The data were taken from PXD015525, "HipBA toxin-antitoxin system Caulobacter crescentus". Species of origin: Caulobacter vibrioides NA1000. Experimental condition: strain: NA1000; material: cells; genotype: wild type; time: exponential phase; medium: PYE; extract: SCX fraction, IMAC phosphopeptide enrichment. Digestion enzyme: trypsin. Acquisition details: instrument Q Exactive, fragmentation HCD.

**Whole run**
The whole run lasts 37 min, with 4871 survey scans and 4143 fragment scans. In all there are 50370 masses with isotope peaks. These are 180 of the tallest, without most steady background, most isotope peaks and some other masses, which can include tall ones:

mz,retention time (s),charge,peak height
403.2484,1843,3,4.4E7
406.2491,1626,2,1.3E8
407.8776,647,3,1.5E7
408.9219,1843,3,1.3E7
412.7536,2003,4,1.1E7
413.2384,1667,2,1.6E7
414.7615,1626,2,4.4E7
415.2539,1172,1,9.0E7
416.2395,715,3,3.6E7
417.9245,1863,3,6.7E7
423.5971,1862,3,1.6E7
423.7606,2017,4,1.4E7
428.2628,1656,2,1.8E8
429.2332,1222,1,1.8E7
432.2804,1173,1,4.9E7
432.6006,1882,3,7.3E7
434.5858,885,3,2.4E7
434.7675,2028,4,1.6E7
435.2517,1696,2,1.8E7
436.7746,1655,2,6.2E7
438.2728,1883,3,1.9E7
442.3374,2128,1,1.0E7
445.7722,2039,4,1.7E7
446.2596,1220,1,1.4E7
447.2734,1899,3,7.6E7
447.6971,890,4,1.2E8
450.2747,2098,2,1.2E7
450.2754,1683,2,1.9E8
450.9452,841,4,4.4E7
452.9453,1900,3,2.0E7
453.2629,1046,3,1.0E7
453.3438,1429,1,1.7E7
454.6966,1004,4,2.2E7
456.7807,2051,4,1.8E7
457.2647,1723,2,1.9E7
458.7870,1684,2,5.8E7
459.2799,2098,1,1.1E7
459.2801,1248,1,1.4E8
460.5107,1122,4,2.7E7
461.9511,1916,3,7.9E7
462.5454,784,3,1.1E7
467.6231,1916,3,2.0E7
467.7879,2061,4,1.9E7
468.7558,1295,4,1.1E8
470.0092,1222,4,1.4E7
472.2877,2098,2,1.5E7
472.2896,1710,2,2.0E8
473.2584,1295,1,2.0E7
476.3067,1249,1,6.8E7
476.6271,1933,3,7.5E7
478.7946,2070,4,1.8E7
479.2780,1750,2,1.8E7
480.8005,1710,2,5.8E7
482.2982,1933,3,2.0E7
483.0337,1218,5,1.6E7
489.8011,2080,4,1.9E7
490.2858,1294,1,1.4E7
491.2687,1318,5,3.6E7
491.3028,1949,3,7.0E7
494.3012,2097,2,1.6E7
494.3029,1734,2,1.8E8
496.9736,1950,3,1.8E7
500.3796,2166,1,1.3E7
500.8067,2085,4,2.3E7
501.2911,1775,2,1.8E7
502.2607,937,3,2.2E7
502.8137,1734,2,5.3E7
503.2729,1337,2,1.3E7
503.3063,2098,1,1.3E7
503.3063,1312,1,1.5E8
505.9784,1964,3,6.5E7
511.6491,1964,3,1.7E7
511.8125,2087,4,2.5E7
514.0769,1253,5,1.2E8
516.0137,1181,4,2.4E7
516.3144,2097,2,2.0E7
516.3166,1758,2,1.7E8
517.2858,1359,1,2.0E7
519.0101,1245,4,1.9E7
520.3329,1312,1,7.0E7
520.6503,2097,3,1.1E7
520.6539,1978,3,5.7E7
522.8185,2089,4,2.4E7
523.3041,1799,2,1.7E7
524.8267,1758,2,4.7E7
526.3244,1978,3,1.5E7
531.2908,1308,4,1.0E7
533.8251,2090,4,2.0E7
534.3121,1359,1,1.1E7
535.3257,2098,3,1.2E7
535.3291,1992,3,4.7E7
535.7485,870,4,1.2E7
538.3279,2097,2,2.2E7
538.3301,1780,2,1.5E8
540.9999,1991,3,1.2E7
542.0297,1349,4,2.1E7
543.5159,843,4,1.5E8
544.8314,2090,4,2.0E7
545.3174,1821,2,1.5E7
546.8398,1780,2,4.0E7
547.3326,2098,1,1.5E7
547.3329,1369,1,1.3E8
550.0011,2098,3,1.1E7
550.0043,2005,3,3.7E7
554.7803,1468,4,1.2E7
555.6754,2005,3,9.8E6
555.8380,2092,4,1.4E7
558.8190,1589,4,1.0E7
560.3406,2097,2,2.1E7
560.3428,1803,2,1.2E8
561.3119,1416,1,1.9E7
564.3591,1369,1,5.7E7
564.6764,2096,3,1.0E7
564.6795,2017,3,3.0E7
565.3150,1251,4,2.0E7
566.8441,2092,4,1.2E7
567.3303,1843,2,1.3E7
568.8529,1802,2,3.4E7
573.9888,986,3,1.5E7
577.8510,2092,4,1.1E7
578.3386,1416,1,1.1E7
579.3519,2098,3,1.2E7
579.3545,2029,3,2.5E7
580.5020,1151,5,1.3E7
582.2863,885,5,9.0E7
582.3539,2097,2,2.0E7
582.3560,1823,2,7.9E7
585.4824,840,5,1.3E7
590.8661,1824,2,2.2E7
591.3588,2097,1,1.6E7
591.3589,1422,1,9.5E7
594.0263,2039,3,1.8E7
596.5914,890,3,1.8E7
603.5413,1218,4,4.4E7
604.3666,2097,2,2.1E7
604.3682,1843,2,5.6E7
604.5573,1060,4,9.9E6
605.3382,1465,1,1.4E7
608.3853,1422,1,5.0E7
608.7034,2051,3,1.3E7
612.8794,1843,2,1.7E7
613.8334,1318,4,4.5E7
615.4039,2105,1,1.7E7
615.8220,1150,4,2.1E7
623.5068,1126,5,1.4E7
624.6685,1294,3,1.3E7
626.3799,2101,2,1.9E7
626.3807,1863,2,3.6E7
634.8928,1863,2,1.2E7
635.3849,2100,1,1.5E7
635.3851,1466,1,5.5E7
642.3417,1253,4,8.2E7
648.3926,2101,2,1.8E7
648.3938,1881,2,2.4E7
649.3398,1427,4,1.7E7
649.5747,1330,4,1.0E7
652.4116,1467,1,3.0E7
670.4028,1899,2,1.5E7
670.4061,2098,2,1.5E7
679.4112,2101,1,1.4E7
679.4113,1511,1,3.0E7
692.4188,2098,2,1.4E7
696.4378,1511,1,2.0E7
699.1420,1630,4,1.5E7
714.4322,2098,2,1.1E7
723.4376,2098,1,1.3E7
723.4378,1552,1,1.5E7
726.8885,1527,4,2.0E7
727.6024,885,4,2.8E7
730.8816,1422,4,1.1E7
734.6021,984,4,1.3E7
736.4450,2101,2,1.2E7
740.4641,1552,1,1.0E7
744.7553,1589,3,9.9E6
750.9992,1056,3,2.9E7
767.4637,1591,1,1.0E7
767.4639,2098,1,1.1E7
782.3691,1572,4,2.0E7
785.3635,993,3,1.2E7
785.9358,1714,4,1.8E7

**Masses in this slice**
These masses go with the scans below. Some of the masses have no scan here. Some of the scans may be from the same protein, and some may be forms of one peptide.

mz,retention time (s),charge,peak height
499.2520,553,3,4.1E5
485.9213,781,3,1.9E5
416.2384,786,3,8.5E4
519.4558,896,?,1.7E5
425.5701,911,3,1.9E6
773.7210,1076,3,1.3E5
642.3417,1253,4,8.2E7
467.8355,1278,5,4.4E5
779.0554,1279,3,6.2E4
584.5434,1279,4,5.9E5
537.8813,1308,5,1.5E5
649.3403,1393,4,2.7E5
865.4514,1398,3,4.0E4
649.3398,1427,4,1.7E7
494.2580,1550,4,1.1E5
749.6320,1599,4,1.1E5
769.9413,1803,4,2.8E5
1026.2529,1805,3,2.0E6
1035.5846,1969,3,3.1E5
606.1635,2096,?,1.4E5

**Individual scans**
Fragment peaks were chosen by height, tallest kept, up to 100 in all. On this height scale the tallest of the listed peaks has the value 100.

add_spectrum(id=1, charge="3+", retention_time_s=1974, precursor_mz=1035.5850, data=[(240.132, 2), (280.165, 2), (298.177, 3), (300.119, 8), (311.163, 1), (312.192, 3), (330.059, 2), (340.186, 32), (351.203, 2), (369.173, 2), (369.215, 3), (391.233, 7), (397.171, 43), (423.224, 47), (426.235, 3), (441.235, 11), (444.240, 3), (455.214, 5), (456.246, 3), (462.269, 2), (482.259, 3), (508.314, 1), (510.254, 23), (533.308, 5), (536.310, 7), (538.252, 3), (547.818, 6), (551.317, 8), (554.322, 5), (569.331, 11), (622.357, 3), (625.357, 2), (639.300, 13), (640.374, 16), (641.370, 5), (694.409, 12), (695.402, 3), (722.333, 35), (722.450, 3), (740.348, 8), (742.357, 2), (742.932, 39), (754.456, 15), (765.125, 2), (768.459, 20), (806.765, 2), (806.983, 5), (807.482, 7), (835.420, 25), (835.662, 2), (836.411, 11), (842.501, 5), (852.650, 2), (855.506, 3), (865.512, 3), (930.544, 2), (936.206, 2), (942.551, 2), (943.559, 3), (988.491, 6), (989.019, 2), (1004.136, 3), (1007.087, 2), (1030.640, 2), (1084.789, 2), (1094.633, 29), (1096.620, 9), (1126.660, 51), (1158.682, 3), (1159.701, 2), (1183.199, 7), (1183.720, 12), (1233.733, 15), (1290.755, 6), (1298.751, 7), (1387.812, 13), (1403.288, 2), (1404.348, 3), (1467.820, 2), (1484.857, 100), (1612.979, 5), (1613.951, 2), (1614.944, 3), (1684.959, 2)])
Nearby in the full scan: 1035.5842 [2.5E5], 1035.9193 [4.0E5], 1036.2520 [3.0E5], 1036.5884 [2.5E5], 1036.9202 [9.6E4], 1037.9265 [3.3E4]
ID: [Formyl]-GVDPLETLPVTASLAKPPPVPAATPGQLLAR
Match probability: 90%
Protein: Outer membrane protein oprM (CCNA_03299, A0A0H3CB93)
Assigned peaks: 1484.857 is y15; 1126.660 is y23++; 397.171 is b4; 742.932 is y15++; 722.333 is b7-H2O; 340.186 is internal-PLE; 1094.633 is y11; 835.420 is b8-H2O; 510.254 is b5; 640.374 is y6-NH3; 754.456 is y7; 1233.733 is y25++; 639.300 is b6; 1387.812 is y14; 694.409 is y14++; 441.235 is internal-PLET; 569.331 is internal-PVTASL; 300.119 is b3; 740.348 is b7; 391.233 is internal-PPPV; 807.482 is y16++ isotope; 1183.199 is y24++; 547.818 is y11++; 1290.755 is y13; 806.983 is y16++; 842.501 is y17++; 455.214 is internal-DPLE; 533.308 is internal-PPVPAA; 554.322 is internal-PLETL; 369.215 is y7-NH3++; 298.177 is internal-PVT; 482.259 is a5; 456.246 is internal-PVTAS; 312.192 is internal-TLP; 855.506 is y8; 1467.820 is y15-NH3; 280.165 is internal-PVT-H2O; 942.551 is y19++; 462.269 is internal-PPVPA; 240.132 is internal-PAA

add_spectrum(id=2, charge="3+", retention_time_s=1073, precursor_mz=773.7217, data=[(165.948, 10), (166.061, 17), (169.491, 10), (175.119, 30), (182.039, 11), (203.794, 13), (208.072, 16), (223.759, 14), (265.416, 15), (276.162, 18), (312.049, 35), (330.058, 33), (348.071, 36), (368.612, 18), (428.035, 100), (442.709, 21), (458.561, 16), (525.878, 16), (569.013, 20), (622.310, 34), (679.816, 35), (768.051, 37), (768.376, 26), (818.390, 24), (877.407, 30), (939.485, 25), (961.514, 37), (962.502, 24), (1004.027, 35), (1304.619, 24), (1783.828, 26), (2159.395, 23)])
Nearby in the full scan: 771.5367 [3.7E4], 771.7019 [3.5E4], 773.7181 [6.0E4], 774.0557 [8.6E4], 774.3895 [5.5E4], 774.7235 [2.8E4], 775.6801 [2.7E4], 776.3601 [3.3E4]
ID: KRFEEQGRPDDNPEVFVTR
Match probability: 60%
Protein: Adenylate kinase (adk, B8H4F5), if the peptide is right
Assigned peaks: 961.514 is y8; 768.051 is parent-NH3+++; 679.816 is b11++; 622.310 is b10++; 175.119 is y1; 276.162 is y2

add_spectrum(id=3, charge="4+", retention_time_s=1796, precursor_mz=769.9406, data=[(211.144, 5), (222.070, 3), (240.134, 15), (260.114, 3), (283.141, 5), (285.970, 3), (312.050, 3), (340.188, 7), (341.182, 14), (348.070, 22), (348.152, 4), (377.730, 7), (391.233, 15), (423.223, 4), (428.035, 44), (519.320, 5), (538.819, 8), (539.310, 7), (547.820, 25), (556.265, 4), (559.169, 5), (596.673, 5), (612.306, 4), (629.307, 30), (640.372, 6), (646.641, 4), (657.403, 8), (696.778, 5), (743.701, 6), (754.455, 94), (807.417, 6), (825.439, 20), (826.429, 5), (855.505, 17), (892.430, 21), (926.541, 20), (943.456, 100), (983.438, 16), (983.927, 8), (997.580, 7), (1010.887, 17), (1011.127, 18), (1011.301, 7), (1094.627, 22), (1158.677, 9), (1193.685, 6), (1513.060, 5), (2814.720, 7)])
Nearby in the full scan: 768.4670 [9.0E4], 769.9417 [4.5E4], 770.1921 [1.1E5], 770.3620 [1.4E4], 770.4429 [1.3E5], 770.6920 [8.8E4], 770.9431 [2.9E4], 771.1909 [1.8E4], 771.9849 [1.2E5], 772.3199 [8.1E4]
Against scan 1, this peptide measures about 28.00 Da lighter. Recurring here: that scan's y7, y8, y11 and y11++.
ID: GVDPLETLPVTASLAKPPPVPAATPGQLLAR
Match probability: 90%
Protein: Outer membrane protein oprM (CCNA_03299, A0A0H3CB93)
Assigned peaks: 754.455 is y7; 547.820 is y11++; 1094.627 is y11; 926.541 is y9; 825.439 is b8; 855.505 is y8; 391.233 is internal-PPPV; 240.134 is internal-PAA; 341.182 is internal-PAAT; 538.819 is y11-H2O++; 657.403 is y6; 340.188 is internal-PLE; 539.310 is y11-NH3++; 997.580 is y10; 377.730 is y7++; 640.372 is y6-NH3; 807.417 is b8-H2O; 1193.685 is y12; 283.141 is internal-PGQ

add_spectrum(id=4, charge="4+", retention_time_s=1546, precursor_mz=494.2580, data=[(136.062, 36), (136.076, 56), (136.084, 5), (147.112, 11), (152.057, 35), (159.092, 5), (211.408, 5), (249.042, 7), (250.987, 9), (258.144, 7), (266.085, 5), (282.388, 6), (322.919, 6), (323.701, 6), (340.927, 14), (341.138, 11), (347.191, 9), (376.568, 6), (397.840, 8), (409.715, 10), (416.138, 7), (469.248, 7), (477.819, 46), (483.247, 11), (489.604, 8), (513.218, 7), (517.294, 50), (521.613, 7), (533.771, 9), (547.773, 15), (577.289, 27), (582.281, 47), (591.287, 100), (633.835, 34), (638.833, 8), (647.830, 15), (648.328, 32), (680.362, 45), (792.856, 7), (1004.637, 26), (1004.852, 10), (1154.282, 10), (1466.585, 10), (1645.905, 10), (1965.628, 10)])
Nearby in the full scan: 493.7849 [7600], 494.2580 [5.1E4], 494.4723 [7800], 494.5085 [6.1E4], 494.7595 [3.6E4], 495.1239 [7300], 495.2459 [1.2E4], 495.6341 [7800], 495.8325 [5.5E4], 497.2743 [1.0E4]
ID: RGFTRAEFESLYGLAEK
Match probability: 99%
Protein: Ribonuclease PH (rph, B8GXP2)
Assigned peaks: 591.287 is b10++; 136.076 is immonium Y; 517.294 is y5; 582.281 is b10-H2O++; 680.362 is y6; 647.830 is b11++; 547.773 is b9++; 483.247 is b8++; 147.112 is y1; 409.715 is b7++; 347.191 is y3; 638.833 is b11-H2O++; 258.144 is y2-H2O

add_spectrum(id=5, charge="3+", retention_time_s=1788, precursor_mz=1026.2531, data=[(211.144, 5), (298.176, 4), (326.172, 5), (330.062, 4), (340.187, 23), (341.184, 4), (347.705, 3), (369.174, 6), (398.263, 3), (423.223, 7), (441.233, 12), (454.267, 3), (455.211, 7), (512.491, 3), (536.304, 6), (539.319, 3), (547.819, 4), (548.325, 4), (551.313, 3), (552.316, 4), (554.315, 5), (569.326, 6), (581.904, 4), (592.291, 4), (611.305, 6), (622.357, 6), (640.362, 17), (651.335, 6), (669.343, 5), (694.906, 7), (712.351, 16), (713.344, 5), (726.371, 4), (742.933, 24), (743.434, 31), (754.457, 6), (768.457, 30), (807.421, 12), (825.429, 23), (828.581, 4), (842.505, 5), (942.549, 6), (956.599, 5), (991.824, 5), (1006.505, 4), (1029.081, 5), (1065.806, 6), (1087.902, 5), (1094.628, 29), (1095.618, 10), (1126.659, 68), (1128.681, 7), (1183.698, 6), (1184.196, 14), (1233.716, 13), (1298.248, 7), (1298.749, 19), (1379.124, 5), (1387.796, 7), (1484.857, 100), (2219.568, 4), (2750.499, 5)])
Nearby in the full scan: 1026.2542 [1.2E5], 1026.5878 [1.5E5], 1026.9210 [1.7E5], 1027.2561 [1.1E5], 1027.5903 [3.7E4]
Same neutral mass as scan 3, in a different charge state and at about the same time. Shared peaks include scan 3's b8, y7, y11 and y11++.
ID: GVDPLETLPVTASLAKPPPVPAATPGQLLAR
Match probability: 90%
Protein: Outer membrane protein oprM (CCNA_03299, A0A0H3CB93)
Assigned peaks: 1484.857 is y15; 1126.659 is y23++; 743.434 is y15++ isotope; 1094.628 is y11; 742.933 is y15++; 340.187 is internal-PLE; 825.429 is b8; 1298.749 is y26++ isotope; 712.351 is b7; 1233.716 is y25++; 807.421 is b8-H2O; 441.233 is internal-PLET; 1298.248 is y26++; 1387.796 is y14; 455.211 is internal-DPLE; 942.549 is y19++; 369.174 is b4; 754.457 is y7; 569.326 is internal-PVTASL; 611.305 is b6; 554.315 is internal-PLETL; 211.144 is internal-PL; 326.172 is internal-DPL; 842.505 is y17++; 548.325 is y11++ isotope; 341.184 is a4; 547.819 is y11++; 298.176 is internal-PVT

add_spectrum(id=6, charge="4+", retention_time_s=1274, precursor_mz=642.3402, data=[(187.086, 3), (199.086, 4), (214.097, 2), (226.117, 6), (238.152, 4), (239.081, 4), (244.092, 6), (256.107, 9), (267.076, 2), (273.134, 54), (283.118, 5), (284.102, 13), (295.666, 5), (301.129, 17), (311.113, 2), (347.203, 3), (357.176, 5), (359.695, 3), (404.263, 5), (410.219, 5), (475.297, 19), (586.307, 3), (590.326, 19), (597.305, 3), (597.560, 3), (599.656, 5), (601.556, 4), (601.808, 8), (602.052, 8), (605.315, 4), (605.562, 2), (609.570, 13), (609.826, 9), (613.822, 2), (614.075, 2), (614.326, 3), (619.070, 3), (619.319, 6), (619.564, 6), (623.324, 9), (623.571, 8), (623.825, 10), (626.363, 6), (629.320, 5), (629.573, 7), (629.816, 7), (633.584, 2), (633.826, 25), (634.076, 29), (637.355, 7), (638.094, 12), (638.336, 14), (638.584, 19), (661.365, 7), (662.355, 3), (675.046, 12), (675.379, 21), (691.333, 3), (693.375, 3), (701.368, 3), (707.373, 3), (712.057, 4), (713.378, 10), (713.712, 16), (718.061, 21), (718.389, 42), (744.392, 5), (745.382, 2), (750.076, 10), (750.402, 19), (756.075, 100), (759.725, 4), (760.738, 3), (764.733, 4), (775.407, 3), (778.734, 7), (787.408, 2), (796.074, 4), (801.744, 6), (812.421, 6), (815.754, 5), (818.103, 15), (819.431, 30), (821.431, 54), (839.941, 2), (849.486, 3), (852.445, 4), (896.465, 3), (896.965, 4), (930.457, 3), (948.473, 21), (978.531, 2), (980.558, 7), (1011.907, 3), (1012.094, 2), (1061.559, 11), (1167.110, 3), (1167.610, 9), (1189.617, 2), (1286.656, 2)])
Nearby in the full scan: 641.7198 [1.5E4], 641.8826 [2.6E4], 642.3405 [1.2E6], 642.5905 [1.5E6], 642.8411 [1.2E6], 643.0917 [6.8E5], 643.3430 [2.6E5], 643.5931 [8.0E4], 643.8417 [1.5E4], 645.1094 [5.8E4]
ID: NWNELIRPEKPQIETGADATRK
Match probability: 99%
Protein: DNA-directed RNA polymerase subunit alpha (rpoA, B8H4F8)
Assigned peaks: 756.075 is y20+++; 273.134 is a2; 718.389 is y7; 819.431 is y8; 718.061 is y19+++; 948.473 is y9; 675.379 is y18+++ isotope; 475.297 is y4; 590.326 is y5; 301.129 is b2; 818.103 is y21+++; 284.102 is b2-NH3; 675.046 is y18+++; 1061.559 is y10; 661.365 is y6; 637.355 is y17+++; 812.421 is y15-NH3++; 226.117 is internal-PQ; 244.092 is internal-NE; 599.656 is y16+++; 410.219 is y8++; 283.118 is b2-H2O; 295.666 is y5++; 404.263 is y3; 744.392 is b12-H2O++; 357.176 is internal-NEL; 238.152 is y4++; 359.695 is y7++; 586.307 is y11-H2O++; 930.457 is y9-H2O; 1286.656 is y12; 1189.617 is y11

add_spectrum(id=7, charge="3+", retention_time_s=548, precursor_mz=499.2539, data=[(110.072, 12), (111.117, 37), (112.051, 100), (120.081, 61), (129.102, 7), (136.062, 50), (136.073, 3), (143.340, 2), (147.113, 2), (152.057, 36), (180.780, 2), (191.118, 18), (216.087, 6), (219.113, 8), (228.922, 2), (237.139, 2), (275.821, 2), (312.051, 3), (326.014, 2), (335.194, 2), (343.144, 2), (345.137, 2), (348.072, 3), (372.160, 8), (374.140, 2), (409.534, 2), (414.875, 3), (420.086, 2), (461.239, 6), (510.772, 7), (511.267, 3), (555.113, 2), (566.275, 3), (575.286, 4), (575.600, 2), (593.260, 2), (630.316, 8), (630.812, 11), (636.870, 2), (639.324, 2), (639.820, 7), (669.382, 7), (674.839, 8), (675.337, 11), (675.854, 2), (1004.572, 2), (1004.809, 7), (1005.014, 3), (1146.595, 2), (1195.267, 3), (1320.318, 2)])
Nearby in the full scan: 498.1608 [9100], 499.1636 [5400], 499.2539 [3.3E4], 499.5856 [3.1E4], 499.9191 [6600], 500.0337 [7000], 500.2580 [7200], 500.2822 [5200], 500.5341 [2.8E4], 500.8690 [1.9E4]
ID: FAQEVHDHTAGRK
Match probability: 98%
Protein: Patatin family phospholipase domain protein (CCNA_02996, A0A0H3CAH3)
Assigned peaks: 120.081 is immonium F; 191.118 is a2; 110.072 is immonium H; 630.812 is y11-NH3++; 675.337 is y12++ isotope; 674.839 is y12++; 630.316 is y11-H2O++; 219.113 is b2; 669.382 is y6; 510.772 is y9++; 129.102 is y1-H2O; 461.239 is y8++; 575.286 is b5; 639.324 is y11++; 147.113 is y1; 335.194 is y6++

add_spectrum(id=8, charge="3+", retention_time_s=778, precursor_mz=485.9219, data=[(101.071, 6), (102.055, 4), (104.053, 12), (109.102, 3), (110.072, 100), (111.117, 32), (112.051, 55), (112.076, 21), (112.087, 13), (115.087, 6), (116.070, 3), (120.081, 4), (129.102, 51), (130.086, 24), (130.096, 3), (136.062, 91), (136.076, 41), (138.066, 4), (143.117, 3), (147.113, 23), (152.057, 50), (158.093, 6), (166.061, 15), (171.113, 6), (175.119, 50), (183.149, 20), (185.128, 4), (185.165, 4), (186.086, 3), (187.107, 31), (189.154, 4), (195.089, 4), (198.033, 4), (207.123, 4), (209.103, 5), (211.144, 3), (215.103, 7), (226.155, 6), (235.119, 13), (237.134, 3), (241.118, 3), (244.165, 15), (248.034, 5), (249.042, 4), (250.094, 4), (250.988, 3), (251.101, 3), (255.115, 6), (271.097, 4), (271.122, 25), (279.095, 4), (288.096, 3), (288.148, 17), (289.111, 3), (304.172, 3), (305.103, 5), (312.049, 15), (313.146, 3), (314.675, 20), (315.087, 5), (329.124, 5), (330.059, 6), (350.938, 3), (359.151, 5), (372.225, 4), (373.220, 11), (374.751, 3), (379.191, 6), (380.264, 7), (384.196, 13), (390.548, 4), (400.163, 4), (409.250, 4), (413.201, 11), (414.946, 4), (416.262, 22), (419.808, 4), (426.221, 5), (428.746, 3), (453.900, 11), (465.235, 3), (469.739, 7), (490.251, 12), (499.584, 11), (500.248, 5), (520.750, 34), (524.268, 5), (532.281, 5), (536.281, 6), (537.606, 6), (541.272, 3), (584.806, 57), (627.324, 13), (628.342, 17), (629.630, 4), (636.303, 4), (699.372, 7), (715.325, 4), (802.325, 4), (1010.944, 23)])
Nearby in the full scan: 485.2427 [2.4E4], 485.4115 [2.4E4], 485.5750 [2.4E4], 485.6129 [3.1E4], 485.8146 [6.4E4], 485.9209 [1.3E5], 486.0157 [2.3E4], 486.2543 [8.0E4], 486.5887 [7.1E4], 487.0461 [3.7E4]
ID: MRPSERAPDQLR
Match probability: 99%
Protein: Ribonuclease PH (rph, B8GXP2)
Assigned peaks: 584.806 is y10++; 175.119 is y1; 520.750 is b9++; 271.122 is b2-NH3; 416.262 is y3; 314.675 is y5++; 628.342 is y5; 288.148 is b2; 112.087 is immonium R-NH3; 104.053 is immonium M; 699.372 is y6; 379.191 is b6++; 101.071 is immonium Q; 536.281 is y9++; 158.093 is y1-NH3; 102.055 is immonium E; 541.272 is internal-PSERA

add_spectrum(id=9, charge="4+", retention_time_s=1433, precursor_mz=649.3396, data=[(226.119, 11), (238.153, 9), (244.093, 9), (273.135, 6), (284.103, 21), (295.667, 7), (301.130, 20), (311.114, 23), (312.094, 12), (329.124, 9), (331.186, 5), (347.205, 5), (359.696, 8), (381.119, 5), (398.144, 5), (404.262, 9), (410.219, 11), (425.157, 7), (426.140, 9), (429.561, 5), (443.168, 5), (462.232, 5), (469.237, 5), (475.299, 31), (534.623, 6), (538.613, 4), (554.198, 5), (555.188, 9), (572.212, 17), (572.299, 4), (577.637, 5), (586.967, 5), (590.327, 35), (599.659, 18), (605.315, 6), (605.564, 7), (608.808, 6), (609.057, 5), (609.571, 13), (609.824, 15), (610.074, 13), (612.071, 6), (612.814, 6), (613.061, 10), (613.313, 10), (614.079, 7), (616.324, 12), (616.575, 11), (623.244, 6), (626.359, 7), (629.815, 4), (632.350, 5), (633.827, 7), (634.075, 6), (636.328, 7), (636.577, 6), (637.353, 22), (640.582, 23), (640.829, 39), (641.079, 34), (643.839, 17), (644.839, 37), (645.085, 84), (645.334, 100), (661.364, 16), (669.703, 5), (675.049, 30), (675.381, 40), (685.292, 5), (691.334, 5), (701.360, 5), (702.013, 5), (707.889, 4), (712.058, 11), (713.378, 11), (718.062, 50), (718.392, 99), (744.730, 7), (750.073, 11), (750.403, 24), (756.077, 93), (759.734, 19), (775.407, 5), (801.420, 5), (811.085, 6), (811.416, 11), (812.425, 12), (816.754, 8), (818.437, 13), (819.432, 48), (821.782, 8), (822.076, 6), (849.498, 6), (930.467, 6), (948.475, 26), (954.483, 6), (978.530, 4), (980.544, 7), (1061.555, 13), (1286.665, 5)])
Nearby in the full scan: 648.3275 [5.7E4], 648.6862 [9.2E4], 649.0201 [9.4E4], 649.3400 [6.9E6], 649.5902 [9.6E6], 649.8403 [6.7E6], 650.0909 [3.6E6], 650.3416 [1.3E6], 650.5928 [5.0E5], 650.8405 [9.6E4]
Compared with scan 6, the neutral mass is about 28.00 Da heavier. The peaks in common include that scan's y9, y10, y12, y16+++, y17+++, y18+++, y19+++ and y20+++. Shifted by that mass: scan 6's b2 to 329.124.
ID: [Formyl]-NWNELIRPEKPQIETGADATRK
Match probability: 50%
Protein: DNA-directed RNA polymerase subunit alpha (rpoA, B8H4F8), if the peptide is right
Assigned peaks: 645.334 is b16+++; 718.392 is y7; 756.077 is y20+++; 645.085 is parent-NH3++++; 718.062 is y19+++; 819.432 is y8; 675.381 is y18+++ isotope; 644.839 is parent-H2O++++; 590.327 is y5; 475.299 is y4; 675.049 is y18+++; 948.475 is y9; 311.114 is b2-H2O; 637.353 is y17+++; 301.130 is a2; 599.659 is y16+++; 572.212 is b4; 643.839 is y12++; 661.364 is y6; 1061.555 is y10; 312.094 is b2-NH3; 812.425 is y15-NH3++; 226.119 is internal-PQ; 410.219 is y8++; 404.262 is y3; 426.140 is b3-NH3; 244.093 is internal-NE; 555.188 is b4-NH3; 238.153 is y4++; 329.124 is b2; 816.754 is b21+++; 359.696 is y7++; 295.667 is y5++; 425.157 is b3-H2O; 930.467 is y9-H2O; 954.483 is b7; 443.168 is b3; 685.292 is b5; 429.561 is y12+++; 554.198 is b4-H2O; 1286.665 is y12; 331.186 is y6++; 801.420 is y8-H2O; 701.360 is y7-NH3; 707.889 is y13++

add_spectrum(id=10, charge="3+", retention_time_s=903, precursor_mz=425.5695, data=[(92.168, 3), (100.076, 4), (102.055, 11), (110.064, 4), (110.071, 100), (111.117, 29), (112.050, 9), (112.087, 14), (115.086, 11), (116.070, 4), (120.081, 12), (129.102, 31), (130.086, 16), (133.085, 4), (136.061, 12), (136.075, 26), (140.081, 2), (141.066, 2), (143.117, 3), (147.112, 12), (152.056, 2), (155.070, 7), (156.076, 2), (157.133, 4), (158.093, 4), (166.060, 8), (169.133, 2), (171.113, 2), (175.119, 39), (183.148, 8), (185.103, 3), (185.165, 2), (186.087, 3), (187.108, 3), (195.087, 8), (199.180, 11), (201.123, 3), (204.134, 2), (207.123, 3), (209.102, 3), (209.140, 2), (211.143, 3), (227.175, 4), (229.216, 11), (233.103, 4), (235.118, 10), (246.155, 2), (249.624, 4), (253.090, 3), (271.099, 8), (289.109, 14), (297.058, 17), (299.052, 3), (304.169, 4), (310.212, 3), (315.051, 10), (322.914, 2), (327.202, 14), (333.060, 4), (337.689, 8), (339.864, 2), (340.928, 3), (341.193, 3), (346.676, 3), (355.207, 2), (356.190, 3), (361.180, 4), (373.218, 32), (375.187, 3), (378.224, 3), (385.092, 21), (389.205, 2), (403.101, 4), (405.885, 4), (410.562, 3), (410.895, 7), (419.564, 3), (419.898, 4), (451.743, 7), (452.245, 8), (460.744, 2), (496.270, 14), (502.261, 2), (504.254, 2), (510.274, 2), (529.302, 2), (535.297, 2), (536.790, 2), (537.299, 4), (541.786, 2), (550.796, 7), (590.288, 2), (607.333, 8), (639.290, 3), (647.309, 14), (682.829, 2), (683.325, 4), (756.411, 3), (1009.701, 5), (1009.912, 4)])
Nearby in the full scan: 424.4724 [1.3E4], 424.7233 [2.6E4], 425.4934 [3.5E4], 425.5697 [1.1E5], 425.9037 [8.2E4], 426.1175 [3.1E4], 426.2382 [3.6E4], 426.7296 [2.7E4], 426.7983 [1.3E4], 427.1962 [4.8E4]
ID: [Formyl]-RVAYRVEPTR
Match probability: 80%
Protein: DNA-directed RNA polymerase subunit alpha (rpoA, B8H4F8), if the peptide is right
Assigned peaks: 175.119 is y1; 373.218 is y3; 136.075 is immonium Y; 112.087 is immonium R-NH3; 496.270 is y8++; 102.055 is immonium E; 337.689 is b5++; 452.245 is b7++ isotope; 451.743 is b7++; 550.796 is b9++; 158.093 is y1-NH3; 419.898 is parent-NH3+++; 356.190 is y3-NH3; 185.103 is b1; 419.564 is parent-H2O+++; 378.224 is b6-H2O++; 756.411 is b6-NH3; 536.790 is y9-H2O++; 355.207 is b3; 460.744 is y7++; 541.786 is b9-H2O++; 502.261 is y4

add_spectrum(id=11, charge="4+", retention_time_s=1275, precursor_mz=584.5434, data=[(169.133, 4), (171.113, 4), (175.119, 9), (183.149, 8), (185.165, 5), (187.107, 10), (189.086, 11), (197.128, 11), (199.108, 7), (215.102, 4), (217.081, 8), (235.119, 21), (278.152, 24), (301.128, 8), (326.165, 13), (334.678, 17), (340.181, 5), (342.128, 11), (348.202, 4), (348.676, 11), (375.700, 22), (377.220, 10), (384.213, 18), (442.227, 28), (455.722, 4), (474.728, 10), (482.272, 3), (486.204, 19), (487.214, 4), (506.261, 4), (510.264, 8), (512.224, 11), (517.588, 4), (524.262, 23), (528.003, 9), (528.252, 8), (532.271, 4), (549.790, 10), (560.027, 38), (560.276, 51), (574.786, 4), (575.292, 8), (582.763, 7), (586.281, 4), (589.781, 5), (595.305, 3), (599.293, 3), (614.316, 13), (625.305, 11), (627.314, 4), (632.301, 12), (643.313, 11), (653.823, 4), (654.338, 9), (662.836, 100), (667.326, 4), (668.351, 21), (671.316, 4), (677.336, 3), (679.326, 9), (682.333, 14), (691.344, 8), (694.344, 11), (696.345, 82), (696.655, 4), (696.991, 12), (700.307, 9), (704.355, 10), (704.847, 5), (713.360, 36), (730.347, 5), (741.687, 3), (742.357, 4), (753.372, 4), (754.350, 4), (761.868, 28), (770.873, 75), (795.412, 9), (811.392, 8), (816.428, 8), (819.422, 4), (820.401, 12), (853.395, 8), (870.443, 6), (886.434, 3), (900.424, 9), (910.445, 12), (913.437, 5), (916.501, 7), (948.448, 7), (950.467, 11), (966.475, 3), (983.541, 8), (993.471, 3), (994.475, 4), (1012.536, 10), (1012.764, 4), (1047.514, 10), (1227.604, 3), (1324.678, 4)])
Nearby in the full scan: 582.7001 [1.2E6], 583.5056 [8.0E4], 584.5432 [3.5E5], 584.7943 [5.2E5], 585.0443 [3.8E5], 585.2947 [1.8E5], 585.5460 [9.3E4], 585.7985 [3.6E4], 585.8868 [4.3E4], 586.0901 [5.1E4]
ID: LPHYNAVDTPEDLARHEVMK
Match probability: 99%
Protein: Zinc metalloprotease (CCNA_01955, A0A0H3C7U4)
Assigned peaks: 662.836 is y11++; 696.345 is b6; 770.873 is y13++; 713.360 is y12++; 442.227 is y11+++; 761.868 is y13-H2O++; 278.152 is y2; 235.119 is internal-PH; 668.351 is a6; 486.204 is internal-HYNA; 682.333 is internal-PHYNAV; 614.316 is y10++; 820.401 is y14++; 910.445 is b8; 342.128 is internal-PED; 643.313 is y5; 189.086 is internal-DT-CO; 512.224 is internal-PHYN; 625.305 is b5; 348.676 is b6++; 549.790 is y9++; 704.355 is y12-H2O++; 377.220 is y3; 187.107 is internal-VD-CO; 795.412 is b7; 679.326 is b6-NH3; 183.149 is a2; 301.128 is internal-HY; 217.081 is internal-DT; 811.392 is y14-H2O++; 983.541 is y8; 199.108 is internal-TP; 704.847 is y12-NH3++; 730.347 is b19+++; 1324.678 is y11; 994.475 is y17++; 506.261 is y4; 455.722 is b8++; 171.113 is internal-AV; 348.202 is b3; 215.102 is internal-VD; 653.823 is y11-H2O++; 993.471 is b9-H2O; 1227.604 is y10

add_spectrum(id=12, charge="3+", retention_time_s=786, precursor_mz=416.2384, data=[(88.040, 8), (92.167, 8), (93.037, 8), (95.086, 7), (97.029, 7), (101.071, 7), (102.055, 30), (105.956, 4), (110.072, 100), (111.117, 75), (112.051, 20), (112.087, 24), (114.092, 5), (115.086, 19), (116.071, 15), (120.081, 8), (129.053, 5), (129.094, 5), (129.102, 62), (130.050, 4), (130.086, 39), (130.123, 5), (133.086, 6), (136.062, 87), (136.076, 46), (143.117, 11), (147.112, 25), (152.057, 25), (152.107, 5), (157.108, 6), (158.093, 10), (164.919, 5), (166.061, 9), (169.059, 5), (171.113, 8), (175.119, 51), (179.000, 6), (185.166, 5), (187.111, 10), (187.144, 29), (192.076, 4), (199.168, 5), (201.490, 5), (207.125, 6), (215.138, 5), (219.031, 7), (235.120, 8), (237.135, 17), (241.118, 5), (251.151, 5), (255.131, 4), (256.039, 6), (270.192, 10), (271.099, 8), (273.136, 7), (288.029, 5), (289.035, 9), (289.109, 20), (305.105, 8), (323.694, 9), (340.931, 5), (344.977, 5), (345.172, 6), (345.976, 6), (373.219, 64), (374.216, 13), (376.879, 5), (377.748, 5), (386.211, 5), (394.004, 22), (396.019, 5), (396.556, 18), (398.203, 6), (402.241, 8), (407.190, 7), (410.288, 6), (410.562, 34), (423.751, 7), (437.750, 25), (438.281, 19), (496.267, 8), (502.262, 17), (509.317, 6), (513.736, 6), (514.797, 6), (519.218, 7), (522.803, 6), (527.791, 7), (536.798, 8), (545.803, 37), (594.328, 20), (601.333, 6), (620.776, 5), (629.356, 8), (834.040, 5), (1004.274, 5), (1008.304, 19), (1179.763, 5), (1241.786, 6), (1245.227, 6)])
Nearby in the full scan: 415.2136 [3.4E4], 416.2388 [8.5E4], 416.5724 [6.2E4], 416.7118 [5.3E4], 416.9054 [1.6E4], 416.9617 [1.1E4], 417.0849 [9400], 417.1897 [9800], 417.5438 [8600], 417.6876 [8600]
ID: RVAYRVEPTR
Match probability: 99%
Protein: DNA-directed RNA polymerase subunit alpha (rpoA, B8H4F8)
Assigned peaks: 373.219 is y3; 175.119 is y1; 136.076 is immonium Y; 545.803 is y9++; 410.562 is parent-NH3+++; 102.055 is immonium E; 437.750 is b7++; 112.087 is immonium R-NH3; 502.262 is y4; 158.093 is y1-NH3; 187.111 is y3++; 323.694 is b5++; 536.798 is b9++; 120.081 is b2-NH3++; 629.356 is b5-NH3; 496.267 is y8++; 527.791 is b9-H2O++; 157.108 is y1-H2O; 601.333 is y5

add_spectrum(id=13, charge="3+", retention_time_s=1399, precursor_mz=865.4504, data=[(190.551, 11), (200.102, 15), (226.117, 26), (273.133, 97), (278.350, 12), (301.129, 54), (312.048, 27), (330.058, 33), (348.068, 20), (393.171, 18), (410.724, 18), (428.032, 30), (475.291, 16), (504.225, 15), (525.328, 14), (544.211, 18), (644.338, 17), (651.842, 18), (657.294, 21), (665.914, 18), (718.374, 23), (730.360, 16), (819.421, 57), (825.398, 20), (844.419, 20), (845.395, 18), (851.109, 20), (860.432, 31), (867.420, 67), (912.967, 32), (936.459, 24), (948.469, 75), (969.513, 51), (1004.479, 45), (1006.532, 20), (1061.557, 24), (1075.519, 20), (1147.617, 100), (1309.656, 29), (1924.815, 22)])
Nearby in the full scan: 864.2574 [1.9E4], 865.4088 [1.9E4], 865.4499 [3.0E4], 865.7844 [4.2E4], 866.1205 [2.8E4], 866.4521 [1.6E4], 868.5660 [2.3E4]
ID: NWNELIRPEK[Formyl]PQIETGADATRK
Match probability: 35%
Protein: DNA-directed RNA polymerase subunit alpha (rpoA, B8H4F8), if the peptide is right
Assigned peaks: 1147.617 is y20++; 273.133 is a2; 948.469 is y9; 819.421 is y8; 301.129 is b2; 969.513 is y17++; 912.967 is y16++; 226.117 is internal-PQ; 1061.557 is y10; 718.374 is y7; 657.294 is b5; 544.211 is b4; 644.338 is y6-NH3; 475.291 is y4

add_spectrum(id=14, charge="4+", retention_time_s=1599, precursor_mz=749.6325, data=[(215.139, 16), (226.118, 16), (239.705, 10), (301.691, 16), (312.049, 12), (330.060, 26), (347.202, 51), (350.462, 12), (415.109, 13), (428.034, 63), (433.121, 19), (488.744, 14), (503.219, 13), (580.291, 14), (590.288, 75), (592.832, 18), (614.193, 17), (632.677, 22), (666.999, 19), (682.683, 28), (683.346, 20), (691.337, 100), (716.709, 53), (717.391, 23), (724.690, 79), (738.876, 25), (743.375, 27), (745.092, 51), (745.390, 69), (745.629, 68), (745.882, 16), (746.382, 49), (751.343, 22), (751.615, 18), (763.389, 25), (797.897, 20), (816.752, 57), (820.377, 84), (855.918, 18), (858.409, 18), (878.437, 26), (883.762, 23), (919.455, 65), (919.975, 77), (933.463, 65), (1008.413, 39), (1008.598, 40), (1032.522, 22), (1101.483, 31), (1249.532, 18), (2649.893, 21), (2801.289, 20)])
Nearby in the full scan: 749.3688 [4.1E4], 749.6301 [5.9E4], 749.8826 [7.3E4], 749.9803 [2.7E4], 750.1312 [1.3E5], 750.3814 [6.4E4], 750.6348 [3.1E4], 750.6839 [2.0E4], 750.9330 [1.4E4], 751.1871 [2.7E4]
ID: no peptide assigned

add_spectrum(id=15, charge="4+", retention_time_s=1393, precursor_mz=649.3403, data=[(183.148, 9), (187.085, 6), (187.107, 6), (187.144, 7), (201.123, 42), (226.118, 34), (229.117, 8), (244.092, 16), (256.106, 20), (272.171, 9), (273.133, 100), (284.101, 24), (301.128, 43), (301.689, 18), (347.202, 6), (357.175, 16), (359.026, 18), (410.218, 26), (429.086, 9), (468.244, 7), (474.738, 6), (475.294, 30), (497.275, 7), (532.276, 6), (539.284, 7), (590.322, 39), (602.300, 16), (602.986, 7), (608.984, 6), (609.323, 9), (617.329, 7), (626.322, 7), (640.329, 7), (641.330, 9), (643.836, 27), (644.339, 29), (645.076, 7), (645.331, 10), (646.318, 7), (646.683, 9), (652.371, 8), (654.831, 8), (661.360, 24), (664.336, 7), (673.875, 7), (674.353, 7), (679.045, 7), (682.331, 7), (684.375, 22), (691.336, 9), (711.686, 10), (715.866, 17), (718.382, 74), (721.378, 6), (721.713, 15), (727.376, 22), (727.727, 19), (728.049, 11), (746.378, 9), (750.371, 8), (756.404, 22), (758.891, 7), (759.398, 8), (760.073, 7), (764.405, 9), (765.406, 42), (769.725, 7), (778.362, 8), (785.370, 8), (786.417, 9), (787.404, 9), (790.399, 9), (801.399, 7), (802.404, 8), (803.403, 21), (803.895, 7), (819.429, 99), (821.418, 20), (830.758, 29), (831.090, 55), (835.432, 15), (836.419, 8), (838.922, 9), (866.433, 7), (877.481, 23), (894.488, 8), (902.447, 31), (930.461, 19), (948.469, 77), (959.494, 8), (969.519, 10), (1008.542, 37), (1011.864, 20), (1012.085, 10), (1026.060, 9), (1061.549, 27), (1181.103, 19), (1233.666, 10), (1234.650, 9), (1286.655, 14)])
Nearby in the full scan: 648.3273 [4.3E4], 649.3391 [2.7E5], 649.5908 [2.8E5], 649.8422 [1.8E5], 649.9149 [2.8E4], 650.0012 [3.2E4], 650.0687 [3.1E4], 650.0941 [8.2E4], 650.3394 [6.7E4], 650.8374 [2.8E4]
Compared with scan 6, the neutral mass is about 28.00 Da heavier. Recurring here: scan 6's y5, y6, y7, y8, y8++, y9, y10 and y12. Moved by the same mass, divided by the ion's charge: scan 6's y16+++ to 608.984, y17+++ to 646.683, y18+++ to 684.375, y20+++ to 765.406.
ID: NWNELIRPEK[Formyl]PQIETGADATRK
Match probability: 80%
Protein: DNA-directed RNA polymerase subunit alpha (rpoA, B8H4F8), if the peptide is right
Assigned peaks: 273.133 is a2; 819.429 is y8; 948.469 is y9; 718.382 is y7; 301.128 is b2; 765.406 is y20+++; 590.322 is y5; 226.118 is internal-PQ; 475.294 is y4; 644.339 is y6-NH3; 1061.549 is y10; 643.836 is y12++; 410.218 is y8++; 661.360 is y6; 284.101 is b2-NH3; 684.375 is y18+++; 930.461 is y9-H2O; 244.092 is internal-NE; 357.175 is internal-NEL; 1286.655 is y12; 645.331 is b16+++; 969.519 is y17++; 609.323 is y16+++ isotope; 1026.060 is y18++; 646.683 is y17+++; 654.831 is b10++; 802.404 is y8-NH3; 468.244 is internal-PQIE; 645.076 is parent-NH3++++; 626.322 is b15+++; 646.318 is b10-NH3++; 474.738 is y9++; 608.984 is y16+++

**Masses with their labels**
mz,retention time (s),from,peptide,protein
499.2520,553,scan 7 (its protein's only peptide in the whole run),FAQEVHDHTAGRK,Patatin family phospholipase domain protein (A0A0H3CAH3) (rests on one peptide)
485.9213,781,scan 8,MRPSERAPDQLR,rph
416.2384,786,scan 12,RVAYRVEPTR,rpoA
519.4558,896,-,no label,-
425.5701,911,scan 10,[Formyl]-RVAYRVEPTR (uncertain),"rpoA, if the peptide is right"
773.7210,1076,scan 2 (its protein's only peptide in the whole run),KRFEEQGRPDDNPEVFVTR (uncertain),"adk, if the peptide is right (rests on one peptide)"
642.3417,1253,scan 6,NWNELIRPEKPQIETGADATRK,rpoA
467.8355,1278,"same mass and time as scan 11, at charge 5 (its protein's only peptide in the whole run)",LPHYNAVDTPEDLARHEVMK,Zinc metalloprotease (A0A0H3C7U4) (rests on one peptide)
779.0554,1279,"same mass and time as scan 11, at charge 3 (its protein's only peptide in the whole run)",LPHYNAVDTPEDLARHEVMK,Zinc metalloprotease (A0A0H3C7U4) (rests on one peptide)
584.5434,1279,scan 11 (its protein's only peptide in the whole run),LPHYNAVDTPEDLARHEVMK,Zinc metalloprotease (A0A0H3C7U4) (rests on one peptide)
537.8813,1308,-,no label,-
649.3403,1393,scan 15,NWNELIRPEK[Formyl]PQIETGADATRK (uncertain),"rpoA, if the peptide is right"
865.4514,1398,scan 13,NWNELIRPEK[Formyl]PQIETGADATRK (only a guess),"rpoA, if the peptide is right"
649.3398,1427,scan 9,[Formyl]-NWNELIRPEKPQIETGADATRK (uncertain),"rpoA, if the peptide is right"
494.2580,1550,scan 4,RGFTRAEFESLYGLAEK,rph
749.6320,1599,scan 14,no label,-
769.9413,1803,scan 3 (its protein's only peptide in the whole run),GVDPLETLPVTASLAKPPPVPAATPGQLLAR,Outer membrane protein oprM (A0A0H3CB93) (rests on one peptide)
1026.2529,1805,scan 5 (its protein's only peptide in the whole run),GVDPLETLPVTASLAKPPPVPAATPGQLLAR,Outer membrane protein oprM (A0A0H3CB93) (rests on one peptide)
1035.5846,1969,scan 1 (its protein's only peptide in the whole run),[Formyl]-GVDPLETLPVTASLAKPPPVPAATPGQLLAR,Outer membrane protein oprM (A0A0H3CB93) (rests on one peptide)
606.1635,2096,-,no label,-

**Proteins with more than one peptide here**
- Scans 4 and 8: 2 peptides of Ribonuclease PH (rph, B8GXP2). These scans cover residues 1-12 and 207-223 of its 238 residues.
- Scans 6 and 12: 2 peptides of DNA-directed RNA polymerase subunit alpha (rpoA, B8H4F8). These scans cover residues 5-26 and 181-190 of its 338 residues. Scans 9, 10, 13 and 15 may belong here too.